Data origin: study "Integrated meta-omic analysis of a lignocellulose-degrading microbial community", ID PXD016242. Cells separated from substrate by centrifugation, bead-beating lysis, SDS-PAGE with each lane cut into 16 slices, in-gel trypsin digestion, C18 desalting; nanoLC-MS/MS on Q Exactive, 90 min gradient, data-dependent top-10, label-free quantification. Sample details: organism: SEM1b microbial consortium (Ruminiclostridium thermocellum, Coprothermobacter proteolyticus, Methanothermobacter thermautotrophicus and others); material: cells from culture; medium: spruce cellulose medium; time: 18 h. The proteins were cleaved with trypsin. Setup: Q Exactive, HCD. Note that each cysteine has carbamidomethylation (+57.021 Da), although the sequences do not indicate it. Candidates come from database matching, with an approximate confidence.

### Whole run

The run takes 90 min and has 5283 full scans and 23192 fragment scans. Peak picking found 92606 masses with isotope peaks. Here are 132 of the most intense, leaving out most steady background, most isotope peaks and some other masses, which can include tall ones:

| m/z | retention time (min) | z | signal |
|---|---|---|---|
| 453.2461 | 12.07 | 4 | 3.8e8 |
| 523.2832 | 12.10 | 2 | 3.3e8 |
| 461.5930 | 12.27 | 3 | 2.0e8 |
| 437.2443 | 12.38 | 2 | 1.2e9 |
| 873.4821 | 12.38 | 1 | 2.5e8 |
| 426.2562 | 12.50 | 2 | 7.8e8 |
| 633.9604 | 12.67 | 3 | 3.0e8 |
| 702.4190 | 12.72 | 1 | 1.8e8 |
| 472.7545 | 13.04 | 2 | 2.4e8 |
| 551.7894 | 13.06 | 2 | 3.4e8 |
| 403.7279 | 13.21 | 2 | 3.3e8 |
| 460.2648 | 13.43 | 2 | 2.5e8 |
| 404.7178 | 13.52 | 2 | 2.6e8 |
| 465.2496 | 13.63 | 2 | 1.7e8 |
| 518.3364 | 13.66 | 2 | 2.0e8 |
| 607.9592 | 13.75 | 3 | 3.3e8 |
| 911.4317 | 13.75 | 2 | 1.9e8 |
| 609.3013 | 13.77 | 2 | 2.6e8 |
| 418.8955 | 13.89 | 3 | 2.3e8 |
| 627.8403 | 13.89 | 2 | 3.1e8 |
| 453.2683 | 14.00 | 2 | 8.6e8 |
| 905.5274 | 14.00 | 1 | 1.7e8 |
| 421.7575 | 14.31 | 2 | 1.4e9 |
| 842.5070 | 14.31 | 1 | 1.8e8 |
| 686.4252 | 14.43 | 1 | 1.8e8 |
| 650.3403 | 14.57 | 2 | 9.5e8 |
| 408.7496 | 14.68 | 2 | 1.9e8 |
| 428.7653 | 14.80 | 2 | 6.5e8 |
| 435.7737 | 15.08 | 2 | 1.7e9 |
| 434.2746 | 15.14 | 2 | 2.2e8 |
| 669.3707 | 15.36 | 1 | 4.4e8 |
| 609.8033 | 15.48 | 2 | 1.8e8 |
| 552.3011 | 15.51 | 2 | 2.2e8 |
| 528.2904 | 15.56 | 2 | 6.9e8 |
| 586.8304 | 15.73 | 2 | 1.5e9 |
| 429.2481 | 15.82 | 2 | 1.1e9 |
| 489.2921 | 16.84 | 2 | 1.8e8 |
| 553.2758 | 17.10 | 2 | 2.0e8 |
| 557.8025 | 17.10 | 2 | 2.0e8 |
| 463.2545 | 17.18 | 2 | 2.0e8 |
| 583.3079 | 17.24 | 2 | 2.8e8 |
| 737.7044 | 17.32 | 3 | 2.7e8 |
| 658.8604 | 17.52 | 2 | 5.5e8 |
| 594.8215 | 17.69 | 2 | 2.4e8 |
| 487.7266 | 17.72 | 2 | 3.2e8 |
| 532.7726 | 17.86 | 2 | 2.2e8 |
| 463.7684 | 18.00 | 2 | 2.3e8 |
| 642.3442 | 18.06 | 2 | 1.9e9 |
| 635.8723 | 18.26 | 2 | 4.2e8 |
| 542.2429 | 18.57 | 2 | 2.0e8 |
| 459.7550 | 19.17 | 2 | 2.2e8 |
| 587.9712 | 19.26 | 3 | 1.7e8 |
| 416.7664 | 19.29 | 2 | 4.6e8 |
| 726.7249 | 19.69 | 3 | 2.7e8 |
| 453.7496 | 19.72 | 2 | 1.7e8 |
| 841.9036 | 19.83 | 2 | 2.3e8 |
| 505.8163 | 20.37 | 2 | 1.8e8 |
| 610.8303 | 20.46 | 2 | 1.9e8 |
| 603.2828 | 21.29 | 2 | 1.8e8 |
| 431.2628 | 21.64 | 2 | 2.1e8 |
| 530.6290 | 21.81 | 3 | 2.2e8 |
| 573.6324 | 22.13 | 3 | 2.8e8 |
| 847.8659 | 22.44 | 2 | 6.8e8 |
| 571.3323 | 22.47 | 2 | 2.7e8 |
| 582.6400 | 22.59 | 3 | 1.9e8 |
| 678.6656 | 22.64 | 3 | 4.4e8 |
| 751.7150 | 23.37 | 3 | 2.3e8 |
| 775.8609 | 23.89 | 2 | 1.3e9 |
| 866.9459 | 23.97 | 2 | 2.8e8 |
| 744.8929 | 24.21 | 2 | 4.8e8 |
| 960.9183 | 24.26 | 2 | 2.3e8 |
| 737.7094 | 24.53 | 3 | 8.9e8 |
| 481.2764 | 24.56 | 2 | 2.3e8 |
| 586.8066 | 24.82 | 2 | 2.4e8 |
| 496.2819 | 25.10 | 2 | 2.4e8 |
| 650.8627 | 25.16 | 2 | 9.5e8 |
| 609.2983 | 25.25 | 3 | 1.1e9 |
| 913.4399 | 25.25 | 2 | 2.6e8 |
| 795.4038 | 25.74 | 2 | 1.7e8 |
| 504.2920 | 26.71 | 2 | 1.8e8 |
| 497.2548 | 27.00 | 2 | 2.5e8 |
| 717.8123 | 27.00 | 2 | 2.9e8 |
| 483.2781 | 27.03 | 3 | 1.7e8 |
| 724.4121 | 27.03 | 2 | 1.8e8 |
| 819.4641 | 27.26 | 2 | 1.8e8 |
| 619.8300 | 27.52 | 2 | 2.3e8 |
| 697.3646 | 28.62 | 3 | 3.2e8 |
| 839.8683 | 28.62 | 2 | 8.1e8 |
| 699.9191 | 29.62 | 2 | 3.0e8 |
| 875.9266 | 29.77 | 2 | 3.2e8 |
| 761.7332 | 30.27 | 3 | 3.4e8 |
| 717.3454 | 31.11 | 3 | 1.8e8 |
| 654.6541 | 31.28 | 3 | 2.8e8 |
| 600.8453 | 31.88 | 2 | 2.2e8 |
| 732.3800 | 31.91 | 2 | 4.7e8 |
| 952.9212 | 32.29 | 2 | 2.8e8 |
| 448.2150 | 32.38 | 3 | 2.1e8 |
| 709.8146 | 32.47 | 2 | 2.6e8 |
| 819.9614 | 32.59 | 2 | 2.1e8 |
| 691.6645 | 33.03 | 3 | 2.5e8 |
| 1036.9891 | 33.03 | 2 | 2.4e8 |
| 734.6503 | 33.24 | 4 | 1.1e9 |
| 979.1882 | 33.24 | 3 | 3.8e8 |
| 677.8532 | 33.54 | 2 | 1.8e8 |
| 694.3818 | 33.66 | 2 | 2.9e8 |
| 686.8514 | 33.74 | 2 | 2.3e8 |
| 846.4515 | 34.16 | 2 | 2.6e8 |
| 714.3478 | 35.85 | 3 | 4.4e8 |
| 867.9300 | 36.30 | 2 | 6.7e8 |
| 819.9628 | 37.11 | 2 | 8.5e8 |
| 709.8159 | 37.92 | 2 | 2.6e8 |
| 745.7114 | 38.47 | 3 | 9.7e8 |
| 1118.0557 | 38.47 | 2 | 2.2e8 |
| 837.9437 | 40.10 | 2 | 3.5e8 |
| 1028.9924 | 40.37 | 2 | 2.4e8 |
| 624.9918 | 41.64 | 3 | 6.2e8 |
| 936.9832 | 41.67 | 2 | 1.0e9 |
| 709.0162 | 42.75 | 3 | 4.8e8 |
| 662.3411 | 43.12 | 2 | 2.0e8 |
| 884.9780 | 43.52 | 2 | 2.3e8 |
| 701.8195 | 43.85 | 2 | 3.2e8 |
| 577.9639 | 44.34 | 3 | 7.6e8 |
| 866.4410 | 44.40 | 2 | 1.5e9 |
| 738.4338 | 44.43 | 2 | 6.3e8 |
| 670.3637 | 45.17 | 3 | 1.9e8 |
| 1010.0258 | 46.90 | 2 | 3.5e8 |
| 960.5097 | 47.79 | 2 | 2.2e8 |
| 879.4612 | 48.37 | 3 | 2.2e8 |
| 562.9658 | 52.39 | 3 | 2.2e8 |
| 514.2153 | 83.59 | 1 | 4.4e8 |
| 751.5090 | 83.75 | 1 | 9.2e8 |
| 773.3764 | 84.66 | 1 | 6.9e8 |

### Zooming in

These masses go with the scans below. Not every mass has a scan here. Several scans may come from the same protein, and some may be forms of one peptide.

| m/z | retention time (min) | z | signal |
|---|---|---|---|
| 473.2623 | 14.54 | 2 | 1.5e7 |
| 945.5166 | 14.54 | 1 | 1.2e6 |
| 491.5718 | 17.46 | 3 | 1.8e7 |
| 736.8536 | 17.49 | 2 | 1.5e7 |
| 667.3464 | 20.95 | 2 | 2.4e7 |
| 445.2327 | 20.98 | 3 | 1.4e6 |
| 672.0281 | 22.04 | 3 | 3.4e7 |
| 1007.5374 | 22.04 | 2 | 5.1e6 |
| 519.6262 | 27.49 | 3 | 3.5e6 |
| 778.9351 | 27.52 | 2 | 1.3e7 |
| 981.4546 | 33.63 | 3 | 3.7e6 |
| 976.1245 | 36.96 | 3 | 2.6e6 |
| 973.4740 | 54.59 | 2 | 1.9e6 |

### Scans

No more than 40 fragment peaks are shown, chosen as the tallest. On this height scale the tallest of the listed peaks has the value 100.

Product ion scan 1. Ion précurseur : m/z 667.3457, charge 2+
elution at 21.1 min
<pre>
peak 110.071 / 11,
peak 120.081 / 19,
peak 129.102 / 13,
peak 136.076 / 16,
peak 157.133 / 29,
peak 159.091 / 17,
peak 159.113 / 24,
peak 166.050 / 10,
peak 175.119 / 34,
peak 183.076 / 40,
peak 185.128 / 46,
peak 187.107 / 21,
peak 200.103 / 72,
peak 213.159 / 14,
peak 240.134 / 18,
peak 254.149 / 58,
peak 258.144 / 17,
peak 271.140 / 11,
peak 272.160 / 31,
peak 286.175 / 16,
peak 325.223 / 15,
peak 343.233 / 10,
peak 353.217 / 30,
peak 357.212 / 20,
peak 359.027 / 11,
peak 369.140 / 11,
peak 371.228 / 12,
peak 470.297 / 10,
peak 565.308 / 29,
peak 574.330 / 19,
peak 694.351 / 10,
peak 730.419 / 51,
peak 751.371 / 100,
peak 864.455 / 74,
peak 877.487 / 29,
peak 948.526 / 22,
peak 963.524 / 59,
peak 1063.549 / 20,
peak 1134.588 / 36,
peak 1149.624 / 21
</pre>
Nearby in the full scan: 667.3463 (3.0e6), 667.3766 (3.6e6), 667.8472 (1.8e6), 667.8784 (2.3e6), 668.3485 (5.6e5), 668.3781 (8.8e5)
Peptide candidates:
- AQADAFGVLNATR [0.99]
From: TldD/PmbA family protein, putative (COPRO5265_0060, B5Y6N5, Coprothermobacter proteolyticus)
Peak annotations:
<pre>
peak 110.071 / 11 n/a,
peak 120.081 / 19 imm(F),
peak 129.102 / 13 n/a,
peak 136.076 / 16 n/a,
peak 157.133 / 29 n/a,
peak 159.091 / 17 n/a,
peak 159.113 / 24 n/a,
peak 166.050 / 10 n/a,
peak 175.119 / 34 y1,
peak 183.076 / 40 b2-17,
peak 185.128 / 46 n/a,
peak 187.107 / 21 n/a,
peak 200.103 / 72 b2,
peak 213.159 / 14 n/a,
peak 240.134 / 18 n/a,
peak 254.149 / 58 n/a,
peak 258.144 / 17 n/a,
peak 271.140 / 11 b3,
peak 272.160 / 31 n/a,
peak 286.175 / 16 n/a,
peak 325.223 / 15 n/a,
peak 343.233 / 10 n/a,
peak 353.217 / 30 n/a,
peak 357.212 / 20 n/a,
peak 359.027 / 11 n/a,
peak 369.140 / 11 b4-17,
peak 371.228 / 12 n/a,
peak 470.297 / 10 n/a,
peak 565.308 / 29 n/a,
peak 574.330 / 19 y5,
peak 694.351 / 10 n/a,
peak 730.419 / 51 y7,
peak 751.371 / 100 n/a,
peak 864.455 / 74 n/a,
peak 877.487 / 29 y8,
peak 948.526 / 22 y9,
peak 963.524 / 59 n/a,
peak 1063.549 / 20 y10,
peak 1134.588 / 36 y11,
peak 1149.624 / 21 n/a
</pre>
Looks chimeric with: IASVVLGEGAVYR [z=2] - b2 (185.128) | b3 (272.160) | b4 (371.228) | b5 (470.297) | y5 (565.308) | y6 (694.351) | y7 (751.371) | y8 (864.455) | y9 (963.524) | y11 (1149.624)

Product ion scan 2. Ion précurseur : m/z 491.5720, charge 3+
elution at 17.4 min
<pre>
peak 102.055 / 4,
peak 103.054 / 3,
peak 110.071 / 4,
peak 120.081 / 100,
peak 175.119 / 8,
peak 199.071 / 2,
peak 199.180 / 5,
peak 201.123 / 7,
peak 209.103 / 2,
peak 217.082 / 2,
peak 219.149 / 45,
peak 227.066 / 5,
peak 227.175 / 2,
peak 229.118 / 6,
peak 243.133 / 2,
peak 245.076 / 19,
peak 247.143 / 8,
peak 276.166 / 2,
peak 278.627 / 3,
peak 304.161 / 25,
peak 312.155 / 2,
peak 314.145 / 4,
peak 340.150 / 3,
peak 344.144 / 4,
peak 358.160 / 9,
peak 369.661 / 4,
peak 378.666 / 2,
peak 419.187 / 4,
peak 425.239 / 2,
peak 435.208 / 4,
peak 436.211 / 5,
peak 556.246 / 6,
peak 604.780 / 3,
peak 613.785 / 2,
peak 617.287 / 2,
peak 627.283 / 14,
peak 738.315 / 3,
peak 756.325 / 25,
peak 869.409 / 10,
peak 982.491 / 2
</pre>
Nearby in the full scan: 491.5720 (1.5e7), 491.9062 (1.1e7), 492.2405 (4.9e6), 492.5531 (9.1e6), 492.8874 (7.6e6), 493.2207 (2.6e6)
Peptide candidates:
- FVEDLIEAHDER [0.99]
From: TldD/PmbA family protein, putative (COPRO5265_0060, B5Y6N5, Coprothermobacter proteolyticus)
Peak annotations:
<pre>
peak 102.055 / 4 imm(E),
peak 103.054 / 3 n/a,
peak 110.071 / 4 imm(H),
peak 120.081 / 100 imm(F),
peak 175.119 / 8 y1,
peak 199.071 / 2 n/a,
peak 199.180 / 5 internal LI-28,
peak 201.123 / 7 internal VE-28,
peak 209.103 / 2 internal AH,
peak 217.082 / 2 internal ED-28,
peak 219.149 / 45 a2,
peak 227.066 / 5 internal ED-18,
peak 227.175 / 2 internal LI,
peak 229.118 / 6 internal VE,
peak 243.133 / 2 internal IE,
peak 245.076 / 19 internal ED,
peak 247.143 / 8 b2,
peak 276.166 / 2 n/a,
peak 278.627 / 3 y4(2+),
peak 304.161 / 25 y2,
peak 312.155 / 2 n/a,
peak 314.145 / 4 y5(2+),
peak 340.150 / 3 internal EDL-18,
peak 344.144 / 4 internal VED,
peak 358.160 / 9 internal EDL,
peak 369.661 / 4 y6-18(2+),
peak 378.666 / 2 y6(2+),
peak 419.187 / 4 y3,
peak 425.239 / 2 n/a,
peak 435.208 / 4 y7(2+),
peak 436.211 / 5 n/a,
peak 556.246 / 6 y4,
peak 604.780 / 3 y10-18(2+),
peak 613.785 / 2 y10(2+),
peak 617.287 / 2 n/a,
peak 627.283 / 14 y5,
peak 738.315 / 3 y6-18,
peak 756.325 / 25 y6,
peak 869.409 / 10 y7,
peak 982.491 / 2 y8
</pre>

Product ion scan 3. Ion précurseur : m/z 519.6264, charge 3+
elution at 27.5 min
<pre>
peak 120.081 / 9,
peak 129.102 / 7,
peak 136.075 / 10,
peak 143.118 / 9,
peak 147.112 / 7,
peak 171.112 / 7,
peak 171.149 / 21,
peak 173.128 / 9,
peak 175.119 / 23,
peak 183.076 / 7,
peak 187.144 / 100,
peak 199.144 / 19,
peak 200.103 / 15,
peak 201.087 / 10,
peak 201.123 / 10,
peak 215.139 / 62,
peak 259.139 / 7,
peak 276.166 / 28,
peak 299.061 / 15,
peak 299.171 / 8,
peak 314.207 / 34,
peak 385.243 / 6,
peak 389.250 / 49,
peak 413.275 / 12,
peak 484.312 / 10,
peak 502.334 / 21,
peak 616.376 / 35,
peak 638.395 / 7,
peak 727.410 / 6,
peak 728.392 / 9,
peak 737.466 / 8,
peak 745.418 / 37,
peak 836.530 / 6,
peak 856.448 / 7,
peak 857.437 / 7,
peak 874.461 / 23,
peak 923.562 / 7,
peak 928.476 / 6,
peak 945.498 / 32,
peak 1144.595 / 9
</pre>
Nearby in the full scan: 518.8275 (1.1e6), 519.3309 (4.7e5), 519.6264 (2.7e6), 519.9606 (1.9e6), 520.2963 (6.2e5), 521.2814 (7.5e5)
Peptide candidates:
- TLVVAQAEENLLTR [0.99]
From: TldD/PmbA family protein, putative (COPRO5265_0060, B5Y6N5, Coprothermobacter proteolyticus)
Peak annotations:
<pre>
peak 120.081 / 9 n/a,
peak 129.102 / 7 n/a,
peak 136.075 / 10 n/a,
peak 143.118 / 9 internal VA-28,
peak 147.112 / 7 n/a,
peak 171.112 / 7 internal VA,
peak 171.149 / 21 internal VV-28,
peak 173.128 / 9 n/a,
peak 175.119 / 23 y1,
peak 183.076 / 7 internal AE-18,
peak 187.144 / 100 a2,
peak 199.144 / 19 internal VV,
peak 200.103 / 15 internal AQ,
peak 201.087 / 10 internal AE,
peak 201.123 / 10 n/a,
peak 215.139 / 62 b2,
peak 259.139 / 7 y2-17,
peak 276.166 / 28 y2,
peak 299.061 / 15 n/a,
peak 299.171 / 8 internal VAQ,
peak 314.207 / 34 b3,
peak 385.243 / 6 n/a,
peak 389.250 / 49 y3,
peak 413.275 / 12 b4,
peak 484.312 / 10 b5,
peak 502.334 / 21 y4,
peak 616.376 / 35 y5,
peak 638.395 / 7 n/a,
peak 727.410 / 6 y6-18,
peak 728.392 / 9 y6-17,
peak 737.466 / 8 n/a,
peak 745.418 / 37 y6,
peak 836.530 / 6 n/a,
peak 856.448 / 7 y7-18,
peak 857.437 / 7 y7-17,
peak 874.461 / 23 y7,
peak 923.562 / 7 n/a,
peak 928.476 / 6 y8-17,
peak 945.498 / 32 y8,
peak 1144.595 / 9 y10
</pre>

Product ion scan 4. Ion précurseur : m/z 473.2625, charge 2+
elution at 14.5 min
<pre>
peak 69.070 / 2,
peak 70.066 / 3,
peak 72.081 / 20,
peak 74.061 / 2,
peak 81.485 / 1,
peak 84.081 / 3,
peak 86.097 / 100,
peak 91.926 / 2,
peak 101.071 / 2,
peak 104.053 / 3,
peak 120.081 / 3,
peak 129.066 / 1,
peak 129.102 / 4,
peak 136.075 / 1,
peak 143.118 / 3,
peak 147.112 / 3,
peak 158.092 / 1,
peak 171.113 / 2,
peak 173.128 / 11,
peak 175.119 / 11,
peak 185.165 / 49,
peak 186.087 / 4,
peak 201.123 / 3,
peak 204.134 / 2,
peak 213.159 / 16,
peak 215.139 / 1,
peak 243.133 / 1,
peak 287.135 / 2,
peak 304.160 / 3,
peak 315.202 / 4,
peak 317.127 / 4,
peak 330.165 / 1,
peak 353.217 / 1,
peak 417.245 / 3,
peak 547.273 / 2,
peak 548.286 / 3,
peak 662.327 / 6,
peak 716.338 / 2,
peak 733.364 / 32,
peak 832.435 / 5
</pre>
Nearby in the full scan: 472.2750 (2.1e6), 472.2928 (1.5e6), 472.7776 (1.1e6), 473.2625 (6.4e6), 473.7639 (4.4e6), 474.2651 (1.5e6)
Peptide candidates:
- IVANMIER [0.99]
From: TldD/PmbA family protein, putative (COPRO5265_0060, B5Y6N5, Coprothermobacter proteolyticus)
Peak annotations:
<pre>
peak 69.070 / 2 n/a,
peak 70.066 / 3 n/a,
peak 72.081 / 20 imm(V),
peak 74.061 / 2 n/a,
peak 81.485 / 1 n/a,
peak 84.081 / 3 n/a,
peak 86.097 / 100 imm(L/I),
peak 91.926 / 2 n/a,
peak 101.071 / 2 n/a,
peak 104.053 / 3 imm(M),
peak 120.081 / 3 n/a,
peak 129.066 / 1 n/a,
peak 129.102 / 4 n/a,
peak 136.075 / 1 n/a,
peak 143.118 / 3 internal VA-28,
peak 147.112 / 3 n/a,
peak 158.092 / 1 y1-17,
peak 171.113 / 2 internal VA,
peak 173.128 / 11 n/a,
peak 175.119 / 11 y1,
peak 185.165 / 49 a2,
peak 186.087 / 4 internal AN,
peak 201.123 / 3 n/a,
peak 204.134 / 2 n/a,
peak 213.159 / 16 b2,
peak 215.139 / 1 internal IE-28,
peak 243.133 / 1 internal IE,
peak 287.135 / 2 y2-17,
peak 304.160 / 3 y2,
peak 315.202 / 4 n/a,
peak 317.127 / 4 internal ANM,
peak 330.165 / 1 n/a,
peak 353.217 / 1 n/a,
peak 417.245 / 3 y3,
peak 547.273 / 2 n/a,
peak 548.286 / 3 y4,
peak 662.327 / 6 y5,
peak 716.338 / 2 y6-17,
peak 733.364 / 32 y6,
peak 832.435 / 5 y7
</pre>

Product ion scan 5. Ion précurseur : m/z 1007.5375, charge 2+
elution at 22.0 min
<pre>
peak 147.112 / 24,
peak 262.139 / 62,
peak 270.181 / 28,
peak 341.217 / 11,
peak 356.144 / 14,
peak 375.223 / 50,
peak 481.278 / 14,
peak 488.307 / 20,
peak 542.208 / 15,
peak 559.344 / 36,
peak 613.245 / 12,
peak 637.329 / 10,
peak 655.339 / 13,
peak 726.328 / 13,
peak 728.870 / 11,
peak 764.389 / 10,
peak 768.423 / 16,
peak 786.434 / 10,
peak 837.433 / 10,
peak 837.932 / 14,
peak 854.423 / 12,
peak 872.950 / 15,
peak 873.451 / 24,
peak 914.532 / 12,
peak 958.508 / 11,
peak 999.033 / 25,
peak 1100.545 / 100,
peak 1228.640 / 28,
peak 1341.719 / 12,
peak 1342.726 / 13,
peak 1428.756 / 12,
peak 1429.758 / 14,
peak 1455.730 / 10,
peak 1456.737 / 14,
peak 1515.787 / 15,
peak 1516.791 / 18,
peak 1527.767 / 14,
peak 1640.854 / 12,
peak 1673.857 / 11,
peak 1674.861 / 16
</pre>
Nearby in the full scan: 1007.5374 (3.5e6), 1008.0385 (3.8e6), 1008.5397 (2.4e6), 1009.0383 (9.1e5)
Peptide candidates:
- VGIAGTSSLKPEEADALLN[Deamidated]K [0.99]
From: TldD/PmbA family protein, putative (COPRO5265_0060, B5Y6N5, Coprothermobacter proteolyticus)
Peak annotations:
<pre>
peak 147.112 / 24 y1,
peak 262.139 / 62 y2,
peak 270.181 / 28 b3,
peak 341.217 / 11 b4,
peak 356.144 / 14 internal PEE,
peak 375.223 / 50 y3,
peak 481.278 / 14 b6-18,
peak 488.307 / 20 y4,
peak 542.208 / 15 internal PEEAD,
peak 559.344 / 36 y5,
peak 613.245 / 12 internal PEEADA,
peak 637.329 / 10 n/a,
peak 655.339 / 13 b8-18,
peak 726.328 / 13 n/a,
peak 728.870 / 11 n/a,
peak 764.389 / 10 n/a,
peak 768.423 / 16 b9-18,
peak 786.434 / 10 b9,
peak 837.433 / 10 y16(2+),
peak 837.932 / 14 y16(2+) isotope,
peak 854.423 / 12 n/a,
peak 872.950 / 15 y17(2+),
peak 873.451 / 24 y17(2+) isotope,
peak 914.532 / 12 b10,
peak 958.508 / 11 n/a,
peak 999.033 / 25 n/a,
peak 1100.545 / 100 y10,
peak 1228.640 / 28 y11,
peak 1341.719 / 12 y12,
peak 1342.726 / 13 y12 isotope,
peak 1428.756 / 12 y13,
peak 1429.758 / 14 y13 isotope,
peak 1455.730 / 10 b15,
peak 1456.737 / 14 b15 isotope,
peak 1515.787 / 15 y14,
peak 1516.791 / 18 y14 isotope,
peak 1527.767 / 14 n/a,
peak 1640.854 / 12 n/a,
peak 1673.857 / 11 y16,
peak 1674.861 / 16 y16 isotope
</pre>

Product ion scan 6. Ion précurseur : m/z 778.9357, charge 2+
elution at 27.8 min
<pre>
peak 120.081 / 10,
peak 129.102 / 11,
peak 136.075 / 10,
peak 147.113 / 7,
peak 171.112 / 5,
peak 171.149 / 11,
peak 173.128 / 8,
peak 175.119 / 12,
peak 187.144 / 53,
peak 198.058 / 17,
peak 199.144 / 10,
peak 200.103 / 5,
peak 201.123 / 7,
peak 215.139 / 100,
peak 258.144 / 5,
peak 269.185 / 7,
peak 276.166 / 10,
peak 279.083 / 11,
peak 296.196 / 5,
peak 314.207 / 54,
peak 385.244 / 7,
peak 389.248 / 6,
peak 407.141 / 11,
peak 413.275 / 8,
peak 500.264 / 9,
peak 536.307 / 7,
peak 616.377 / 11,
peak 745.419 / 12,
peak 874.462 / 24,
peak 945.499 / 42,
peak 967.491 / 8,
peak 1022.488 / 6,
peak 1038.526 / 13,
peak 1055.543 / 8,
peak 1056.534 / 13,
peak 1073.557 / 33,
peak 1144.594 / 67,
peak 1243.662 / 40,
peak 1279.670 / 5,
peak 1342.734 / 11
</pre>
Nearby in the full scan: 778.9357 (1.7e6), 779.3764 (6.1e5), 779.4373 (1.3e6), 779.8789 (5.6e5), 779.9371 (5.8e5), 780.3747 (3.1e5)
Same neutral mass as scan 3, at another charge and at about the same time. The peaks in common include that scan's y1, y2, y3, y5, y6, y7, y8 and y10.
Peptide candidates:
- TLVVAQAEENLLTR [0.99]
From: TldD/PmbA family protein, putative (COPRO5265_0060, B5Y6N5, Coprothermobacter proteolyticus)
Peak annotations:
<pre>
peak 120.081 / 10 n/a,
peak 129.102 / 11 n/a,
peak 136.075 / 10 n/a,
peak 147.113 / 7 n/a,
peak 171.112 / 5 internal VA,
peak 171.149 / 11 internal VV-28,
peak 173.128 / 8 n/a,
peak 175.119 / 12 y1,
peak 187.144 / 53 a2,
peak 198.058 / 17 n/a,
peak 199.144 / 10 internal VV,
peak 200.103 / 5 internal AQ,
peak 201.123 / 7 n/a,
peak 215.139 / 100 b2,
peak 258.144 / 5 n/a,
peak 269.185 / 7 n/a,
peak 276.166 / 10 y2,
peak 279.083 / 11 n/a,
peak 296.196 / 5 b3-18,
peak 314.207 / 54 b3,
peak 385.244 / 7 n/a,
peak 389.248 / 6 y3,
peak 407.141 / 11 n/a,
peak 413.275 / 8 b4,
peak 500.264 / 9 n/a,
peak 536.307 / 7 n/a,
peak 616.377 / 11 y5,
peak 745.419 / 12 y6,
peak 874.462 / 24 y7,
peak 945.499 / 42 y8,
peak 967.491 / 8 n/a,
peak 1022.488 / 6 n/a,
peak 1038.526 / 13 n/a,
peak 1055.543 / 8 b10,
peak 1056.534 / 13 y9-17,
peak 1073.557 / 33 y9,
peak 1144.594 / 67 y10,
peak 1243.662 / 40 y11,
peak 1279.670 / 5 n/a,
peak 1342.734 / 11 y12
</pre>

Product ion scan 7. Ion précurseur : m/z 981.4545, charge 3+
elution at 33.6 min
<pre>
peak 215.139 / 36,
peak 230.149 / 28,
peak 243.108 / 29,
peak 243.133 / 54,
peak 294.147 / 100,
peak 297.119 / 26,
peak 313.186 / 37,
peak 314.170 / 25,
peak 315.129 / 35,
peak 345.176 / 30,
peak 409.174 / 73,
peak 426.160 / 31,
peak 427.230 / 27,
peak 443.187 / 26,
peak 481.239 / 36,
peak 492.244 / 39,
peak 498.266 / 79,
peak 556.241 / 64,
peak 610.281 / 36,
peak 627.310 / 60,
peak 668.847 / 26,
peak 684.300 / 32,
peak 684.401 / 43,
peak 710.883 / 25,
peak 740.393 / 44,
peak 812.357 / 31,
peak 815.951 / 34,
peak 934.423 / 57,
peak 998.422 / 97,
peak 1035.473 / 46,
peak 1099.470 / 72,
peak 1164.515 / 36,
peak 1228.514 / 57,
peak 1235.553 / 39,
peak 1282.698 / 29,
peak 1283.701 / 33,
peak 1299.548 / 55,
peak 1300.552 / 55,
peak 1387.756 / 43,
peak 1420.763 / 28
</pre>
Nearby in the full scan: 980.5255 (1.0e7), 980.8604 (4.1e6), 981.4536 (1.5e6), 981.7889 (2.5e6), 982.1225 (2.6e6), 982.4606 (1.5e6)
Peptide candidates:
- ALQNAELSSGESTLELAETGEQQFDM[Oxidation]K [0.99]
From: TldD/PmbA family protein, putative (COPRO5265_0060, B5Y6N5, Coprothermobacter proteolyticus)
Peak annotations:
<pre>
peak 215.139 / 36 internal TL,
peak 230.149 / 28 y2-64,
peak 243.108 / 29 internal QN,
peak 243.133 / 54 internal EL,
peak 294.147 / 100 y2,
peak 297.119 / 26 internal NAE-18,
peak 313.186 / 37 b3,
peak 314.170 / 25 internal AEL,
peak 315.129 / 35 internal NAE,
peak 345.176 / 30 y3-64,
peak 409.174 / 73 y3,
peak 426.160 / 31 n/a,
peak 427.230 / 27 b4,
peak 443.187 / 26 internal QNAE,
peak 481.239 / 36 b5-17,
peak 492.244 / 39 y4-64,
peak 498.266 / 79 b5,
peak 556.241 / 64 y4,
peak 610.281 / 36 b6-17,
peak 627.310 / 60 b6,
peak 668.847 / 26 n/a,
peak 684.300 / 32 y5,
peak 684.401 / 43 n/a,
peak 710.883 / 25 n/a,
peak 740.393 / 44 b7,
peak 812.357 / 31 y6,
peak 815.951 / 34 n/a,
peak 934.423 / 57 y8-64,
peak 998.422 / 97 y8,
peak 1035.473 / 46 y9-64,
peak 1099.470 / 72 y9,
peak 1164.515 / 36 y10-64,
peak 1228.514 / 57 y10,
peak 1235.553 / 39 y11-64,
peak 1282.698 / 29 n/a,
peak 1283.701 / 33 n/a,
peak 1299.548 / 55 y11,
peak 1300.552 / 55 y11 isotope,
peak 1387.756 / 43 n/a,
peak 1420.763 / 28 n/a
</pre>

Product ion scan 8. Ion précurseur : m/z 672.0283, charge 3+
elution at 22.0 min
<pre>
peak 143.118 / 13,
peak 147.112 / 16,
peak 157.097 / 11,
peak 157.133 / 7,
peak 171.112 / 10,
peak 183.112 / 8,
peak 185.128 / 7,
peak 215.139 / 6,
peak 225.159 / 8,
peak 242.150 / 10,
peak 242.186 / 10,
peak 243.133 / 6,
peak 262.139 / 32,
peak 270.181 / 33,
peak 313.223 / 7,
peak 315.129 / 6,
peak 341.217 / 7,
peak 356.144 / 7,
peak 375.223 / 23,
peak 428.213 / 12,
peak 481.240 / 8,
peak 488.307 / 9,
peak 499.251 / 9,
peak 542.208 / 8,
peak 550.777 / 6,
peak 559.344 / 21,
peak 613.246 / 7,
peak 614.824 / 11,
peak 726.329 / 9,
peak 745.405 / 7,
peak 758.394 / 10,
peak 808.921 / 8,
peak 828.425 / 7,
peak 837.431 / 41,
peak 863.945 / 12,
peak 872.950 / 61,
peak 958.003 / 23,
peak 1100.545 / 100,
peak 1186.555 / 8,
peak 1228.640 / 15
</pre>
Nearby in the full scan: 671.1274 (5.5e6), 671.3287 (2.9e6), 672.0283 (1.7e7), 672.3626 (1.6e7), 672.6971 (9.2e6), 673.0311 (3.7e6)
Same neutral mass as scan 5, in a different charge state and at about the same time. Recurring here: scan 5's y2, y3, y4, y5, y10, y11, y16(2+) and y17(2+).
Peptide candidates:
- VGIAGTSSLKPEEADALLN[Deamidated]K [0.99]
From: TldD/PmbA family protein, putative (COPRO5265_0060, B5Y6N5, Coprothermobacter proteolyticus)
Peak annotations:
<pre>
peak 143.118 / 13 internal GI-28,
peak 147.112 / 16 y1,
peak 157.097 / 11 b2,
peak 157.133 / 7 internal IA-28,
peak 171.112 / 10 internal GI,
peak 183.112 / 8 n/a,
peak 185.128 / 7 internal IA,
peak 215.139 / 6 n/a,
peak 225.159 / 8 n/a,
peak 242.150 / 10 internal GIA,
peak 242.186 / 10 a3,
peak 243.133 / 6 n/a,
peak 262.139 / 32 y2,
peak 270.181 / 33 b3,
peak 313.223 / 7 a4,
peak 315.129 / 6 n/a,
peak 341.217 / 7 b4,
peak 356.144 / 7 internal PEE,
peak 375.223 / 23 y3,
peak 428.213 / 12 n/a,
peak 481.240 / 8 n/a,
peak 488.307 / 9 y4,
peak 499.251 / 9 n/a,
peak 542.208 / 8 internal PEEAD,
peak 550.777 / 6 y10(2+),
peak 559.344 / 21 y5,
peak 613.246 / 7 internal PEEADA,
peak 614.824 / 11 y11(2+),
peak 726.329 / 9 n/a,
peak 745.405 / 7 y7,
peak 758.394 / 10 y14(2+),
peak 808.921 / 8 y15(2+),
peak 828.425 / 7 y16-18(2+),
peak 837.431 / 41 y16(2+),
peak 863.945 / 12 y17-18(2+),
peak 872.950 / 61 y17(2+),
peak 958.003 / 23 y19(2+),
peak 1100.545 / 100 y10,
peak 1186.555 / 8 n/a,
peak 1228.640 / 15 y11
</pre>

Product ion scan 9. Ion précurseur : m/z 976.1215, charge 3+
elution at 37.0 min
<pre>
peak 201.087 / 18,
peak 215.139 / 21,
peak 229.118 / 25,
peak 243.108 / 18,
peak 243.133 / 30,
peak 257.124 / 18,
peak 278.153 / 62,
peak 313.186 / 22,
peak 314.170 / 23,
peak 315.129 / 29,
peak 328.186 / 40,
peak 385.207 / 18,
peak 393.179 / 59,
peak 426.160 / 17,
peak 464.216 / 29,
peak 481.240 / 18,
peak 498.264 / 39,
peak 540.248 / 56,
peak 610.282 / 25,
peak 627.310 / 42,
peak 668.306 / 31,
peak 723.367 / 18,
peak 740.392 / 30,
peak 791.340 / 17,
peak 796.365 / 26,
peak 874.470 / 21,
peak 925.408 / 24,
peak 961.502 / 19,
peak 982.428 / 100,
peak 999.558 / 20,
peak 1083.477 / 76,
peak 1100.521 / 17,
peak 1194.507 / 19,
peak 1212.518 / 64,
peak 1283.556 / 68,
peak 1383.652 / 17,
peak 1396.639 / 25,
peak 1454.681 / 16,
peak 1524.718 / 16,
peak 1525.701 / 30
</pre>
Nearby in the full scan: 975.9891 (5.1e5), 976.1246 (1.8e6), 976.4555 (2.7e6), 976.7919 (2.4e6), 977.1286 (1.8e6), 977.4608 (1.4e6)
Against scan 7, the neutral mass is about 16.00 Da lighter. Shared peaks include that scan's b3, b5, b6 and b7. Shifted by that mass: scan 7's y2 to 278.153, y3 to 393.179, y4 to 540.248, y5 to 668.306, y6 to 796.365.
Peptide candidates:
- ALQNAELSSGESTLELAETGEQQFDMK [0.99]
From: TldD/PmbA family protein, putative (COPRO5265_0060, B5Y6N5, Coprothermobacter proteolyticus)
Peak annotations:
<pre>
peak 201.087 / 18 internal AE,
peak 215.139 / 21 internal TL,
peak 229.118 / 25 n/a,
peak 243.108 / 18 internal QN,
peak 243.133 / 30 internal EL,
peak 257.124 / 18 internal QQ,
peak 278.153 / 62 y2,
peak 313.186 / 22 b3,
peak 314.170 / 23 internal AEL,
peak 315.129 / 29 internal NAE,
peak 328.186 / 40 n/a,
peak 385.207 / 18 n/a,
peak 393.179 / 59 y3,
peak 426.160 / 17 n/a,
peak 464.216 / 29 n/a,
peak 481.240 / 18 b5-17,
peak 498.264 / 39 b5,
peak 540.248 / 56 y4,
peak 610.282 / 25 b6-17,
peak 627.310 / 42 b6,
peak 668.306 / 31 y5,
peak 723.367 / 18 b7-17,
peak 740.392 / 30 b7,
peak 791.340 / 17 n/a,
peak 796.365 / 26 y6,
peak 874.470 / 21 n/a,
peak 925.408 / 24 y7,
peak 961.502 / 19 n/a,
peak 982.428 / 100 y8,
peak 999.558 / 20 n/a,
peak 1083.477 / 76 y9,
peak 1100.521 / 17 b11,
peak 1194.507 / 19 y10-18,
peak 1212.518 / 64 y10,
peak 1283.556 / 68 y11,
peak 1383.652 / 17 n/a,
peak 1396.639 / 25 y12,
peak 1454.681 / 16 n/a,
peak 1524.718 / 16 n/a,
peak 1525.701 / 30 n/a
</pre>

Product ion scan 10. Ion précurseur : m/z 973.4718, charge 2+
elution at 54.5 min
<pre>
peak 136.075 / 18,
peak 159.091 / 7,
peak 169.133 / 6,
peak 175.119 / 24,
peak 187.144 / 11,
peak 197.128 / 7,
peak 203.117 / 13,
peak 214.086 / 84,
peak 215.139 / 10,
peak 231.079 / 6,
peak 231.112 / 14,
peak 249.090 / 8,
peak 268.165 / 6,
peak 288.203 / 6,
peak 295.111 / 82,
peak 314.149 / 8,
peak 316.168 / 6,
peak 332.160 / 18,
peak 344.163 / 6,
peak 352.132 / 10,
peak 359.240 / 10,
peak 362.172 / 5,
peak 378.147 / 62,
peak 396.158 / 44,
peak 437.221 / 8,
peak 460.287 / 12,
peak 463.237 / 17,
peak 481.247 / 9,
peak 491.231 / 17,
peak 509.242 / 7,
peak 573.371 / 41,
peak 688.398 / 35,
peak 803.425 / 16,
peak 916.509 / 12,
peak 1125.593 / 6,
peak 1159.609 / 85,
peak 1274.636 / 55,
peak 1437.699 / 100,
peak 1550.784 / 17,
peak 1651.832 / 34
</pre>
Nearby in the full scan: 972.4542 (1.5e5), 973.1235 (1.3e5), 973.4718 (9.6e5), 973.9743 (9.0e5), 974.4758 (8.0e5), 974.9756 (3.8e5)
Peptide candidates:
- FM[Oxidation]TIYDWGLDDLTALR [0.99]
From: TldD/PmbA family protein, putative (COPRO5265_0060, B5Y6N5, Coprothermobacter proteolyticus)
Peak annotations:
<pre>
peak 136.075 / 18 imm(Y),
peak 159.091 / 7 imm(W),
peak 169.133 / 6 n/a,
peak 175.119 / 24 y1,
peak 187.144 / 11 internal TI-28,
peak 197.128 / 7 internal TI-18,
peak 203.117 / 13 n/a,
peak 214.086 / 84 n/a,
peak 215.139 / 10 internal TI,
peak 231.079 / 6 internal M[Oxidation]T-18,
peak 231.112 / 14 b2-64,
peak 249.090 / 8 internal M[Oxidation]T,
peak 268.165 / 6 n/a,
peak 288.203 / 6 y2,
peak 295.111 / 82 b2,
peak 314.149 / 8 n/a,
peak 316.168 / 6 n/a,
peak 332.160 / 18 b3-64,
peak 344.163 / 6 internal M[Oxidation]TI-18,
peak 352.132 / 10 n/a,
peak 359.240 / 10 y3,
peak 362.172 / 5 internal M[Oxidation]TI,
peak 378.147 / 62 b3-18,
peak 396.158 / 44 b3,
peak 437.221 / 8 n/a,
peak 460.287 / 12 y4,
peak 463.237 / 17 n/a,
peak 481.247 / 9 a4,
peak 491.231 / 17 b4-18,
peak 509.242 / 7 b4,
peak 573.371 / 41 y5,
peak 688.398 / 35 y6,
peak 803.425 / 16 y7,
peak 916.509 / 12 y8,
peak 1125.593 / 6 n/a,
peak 1159.609 / 85 y10,
peak 1274.636 / 55 y11,
peak 1437.699 / 100 y12,
peak 1550.784 / 17 y13,
peak 1651.832 / 34 y14
</pre>

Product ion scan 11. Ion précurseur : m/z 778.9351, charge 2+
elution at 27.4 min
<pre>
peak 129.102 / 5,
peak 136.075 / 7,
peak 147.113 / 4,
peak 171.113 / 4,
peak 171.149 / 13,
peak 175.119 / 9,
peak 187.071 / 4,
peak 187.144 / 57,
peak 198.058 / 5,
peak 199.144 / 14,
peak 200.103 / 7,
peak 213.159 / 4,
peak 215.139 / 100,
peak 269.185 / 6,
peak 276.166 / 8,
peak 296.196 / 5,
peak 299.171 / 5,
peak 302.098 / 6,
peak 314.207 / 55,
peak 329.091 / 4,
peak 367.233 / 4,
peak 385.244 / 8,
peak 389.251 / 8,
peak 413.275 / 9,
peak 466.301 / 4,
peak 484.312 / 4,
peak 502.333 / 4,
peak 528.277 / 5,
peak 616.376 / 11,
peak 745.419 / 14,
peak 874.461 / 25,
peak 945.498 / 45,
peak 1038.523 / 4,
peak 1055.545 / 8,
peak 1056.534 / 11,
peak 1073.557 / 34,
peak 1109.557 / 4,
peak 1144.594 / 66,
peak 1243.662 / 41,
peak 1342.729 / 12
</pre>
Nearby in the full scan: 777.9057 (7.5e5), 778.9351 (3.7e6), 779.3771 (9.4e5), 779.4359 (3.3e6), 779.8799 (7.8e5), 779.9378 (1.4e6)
The same precursor as scan 6 and at about the same time. The peaks in common include scan 6's y5, y6, y7, y8, y9, y10, y11 and y12.
Peptide candidates:
- TLVVAQAEENLLTR [0.99]
From: TldD/PmbA family protein, putative (COPRO5265_0060, B5Y6N5, Coprothermobacter proteolyticus)
Peak annotations:
<pre>
peak 129.102 / 5 n/a,
peak 136.075 / 7 n/a,
peak 147.113 / 4 n/a,
peak 171.113 / 4 internal VA,
peak 171.149 / 13 internal VV-28,
peak 175.119 / 9 y1,
peak 187.071 / 4 n/a,
peak 187.144 / 57 a2,
peak 198.058 / 5 n/a,
peak 199.144 / 14 internal VV,
peak 200.103 / 7 internal AQ,
peak 213.159 / 4 internal LV,
peak 215.139 / 100 b2,
peak 269.185 / 6 n/a,
peak 276.166 / 8 y2,
peak 296.196 / 5 b3-18,
peak 299.171 / 5 internal VAQ,
peak 302.098 / 6 n/a,
peak 314.207 / 55 b3,
peak 329.091 / 4 n/a,
peak 367.233 / 4 n/a,
peak 385.244 / 8 n/a,
peak 389.251 / 8 y3,
peak 413.275 / 9 b4,
peak 466.301 / 4 b5-18,
peak 484.312 / 4 b5,
peak 502.333 / 4 y4,
peak 528.277 / 5 y9-18(2+),
peak 616.376 / 11 y5,
peak 745.419 / 14 y6,
peak 874.461 / 25 y7,
peak 945.498 / 45 y8,
peak 1038.523 / 4 n/a,
peak 1055.545 / 8 n/a,
peak 1056.534 / 11 y9-17,
peak 1073.557 / 34 y9,
peak 1109.557 / 4 n/a,
peak 1144.594 / 66 y10,
peak 1243.662 / 41 y11,
peak 1342.729 / 12 y12
</pre>

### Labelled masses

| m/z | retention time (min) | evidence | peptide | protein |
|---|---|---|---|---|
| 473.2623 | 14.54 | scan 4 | IVANMIER | TldD/PmbA family protein, putative (B5Y6N5) |
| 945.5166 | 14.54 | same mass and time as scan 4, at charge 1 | IVANMIER | TldD/PmbA family protein, putative (B5Y6N5) |
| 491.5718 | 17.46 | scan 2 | FVEDLIEAHDER | TldD/PmbA family protein, putative (B5Y6N5) |
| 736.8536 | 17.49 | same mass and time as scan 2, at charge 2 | FVEDLIEAHDER | TldD/PmbA family protein, putative (B5Y6N5) |
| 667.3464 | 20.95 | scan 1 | AQADAFGVLNATR | TldD/PmbA family protein, putative (B5Y6N5) |
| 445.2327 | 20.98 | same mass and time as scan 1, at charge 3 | AQADAFGVLNATR | TldD/PmbA family protein, putative (B5Y6N5) |
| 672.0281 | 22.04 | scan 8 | VGIAGTSSLKPEEADALLN[Deamidated]K | TldD/PmbA family protein, putative (B5Y6N5) |
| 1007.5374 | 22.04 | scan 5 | VGIAGTSSLKPEEADALLN[Deamidated]K | TldD/PmbA family protein, putative (B5Y6N5) |
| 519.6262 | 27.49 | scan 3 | TLVVAQAEENLLTR | TldD/PmbA family protein, putative (B5Y6N5) |
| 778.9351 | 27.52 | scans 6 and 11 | TLVVAQAEENLLTR | TldD/PmbA family protein, putative (B5Y6N5) |
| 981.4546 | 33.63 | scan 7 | ALQNAELSSGESTLELAETGEQQFDM[Oxidation]K | TldD/PmbA family protein, putative (B5Y6N5) |
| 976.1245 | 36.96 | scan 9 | ALQNAELSSGESTLELAETGEQQFDMK | TldD/PmbA family protein, putative (B5Y6N5) |
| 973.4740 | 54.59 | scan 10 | FM[Oxidation]TIYDWGLDDLTALR | TldD/PmbA family protein, putative (B5Y6N5) |

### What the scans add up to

- Scans 1, 2, 3, 4, 5, 6, 7, 8, 9, 10 and 11: 7 peptides of TldD/PmbA family protein, putative (COPRO5265_0060, B5Y6N5, Coprothermobacter proteolyticus). These scans cover residues 22-35, 62-108, 111-122, 125-132, 136-148 and 265-280 of its 442 residues.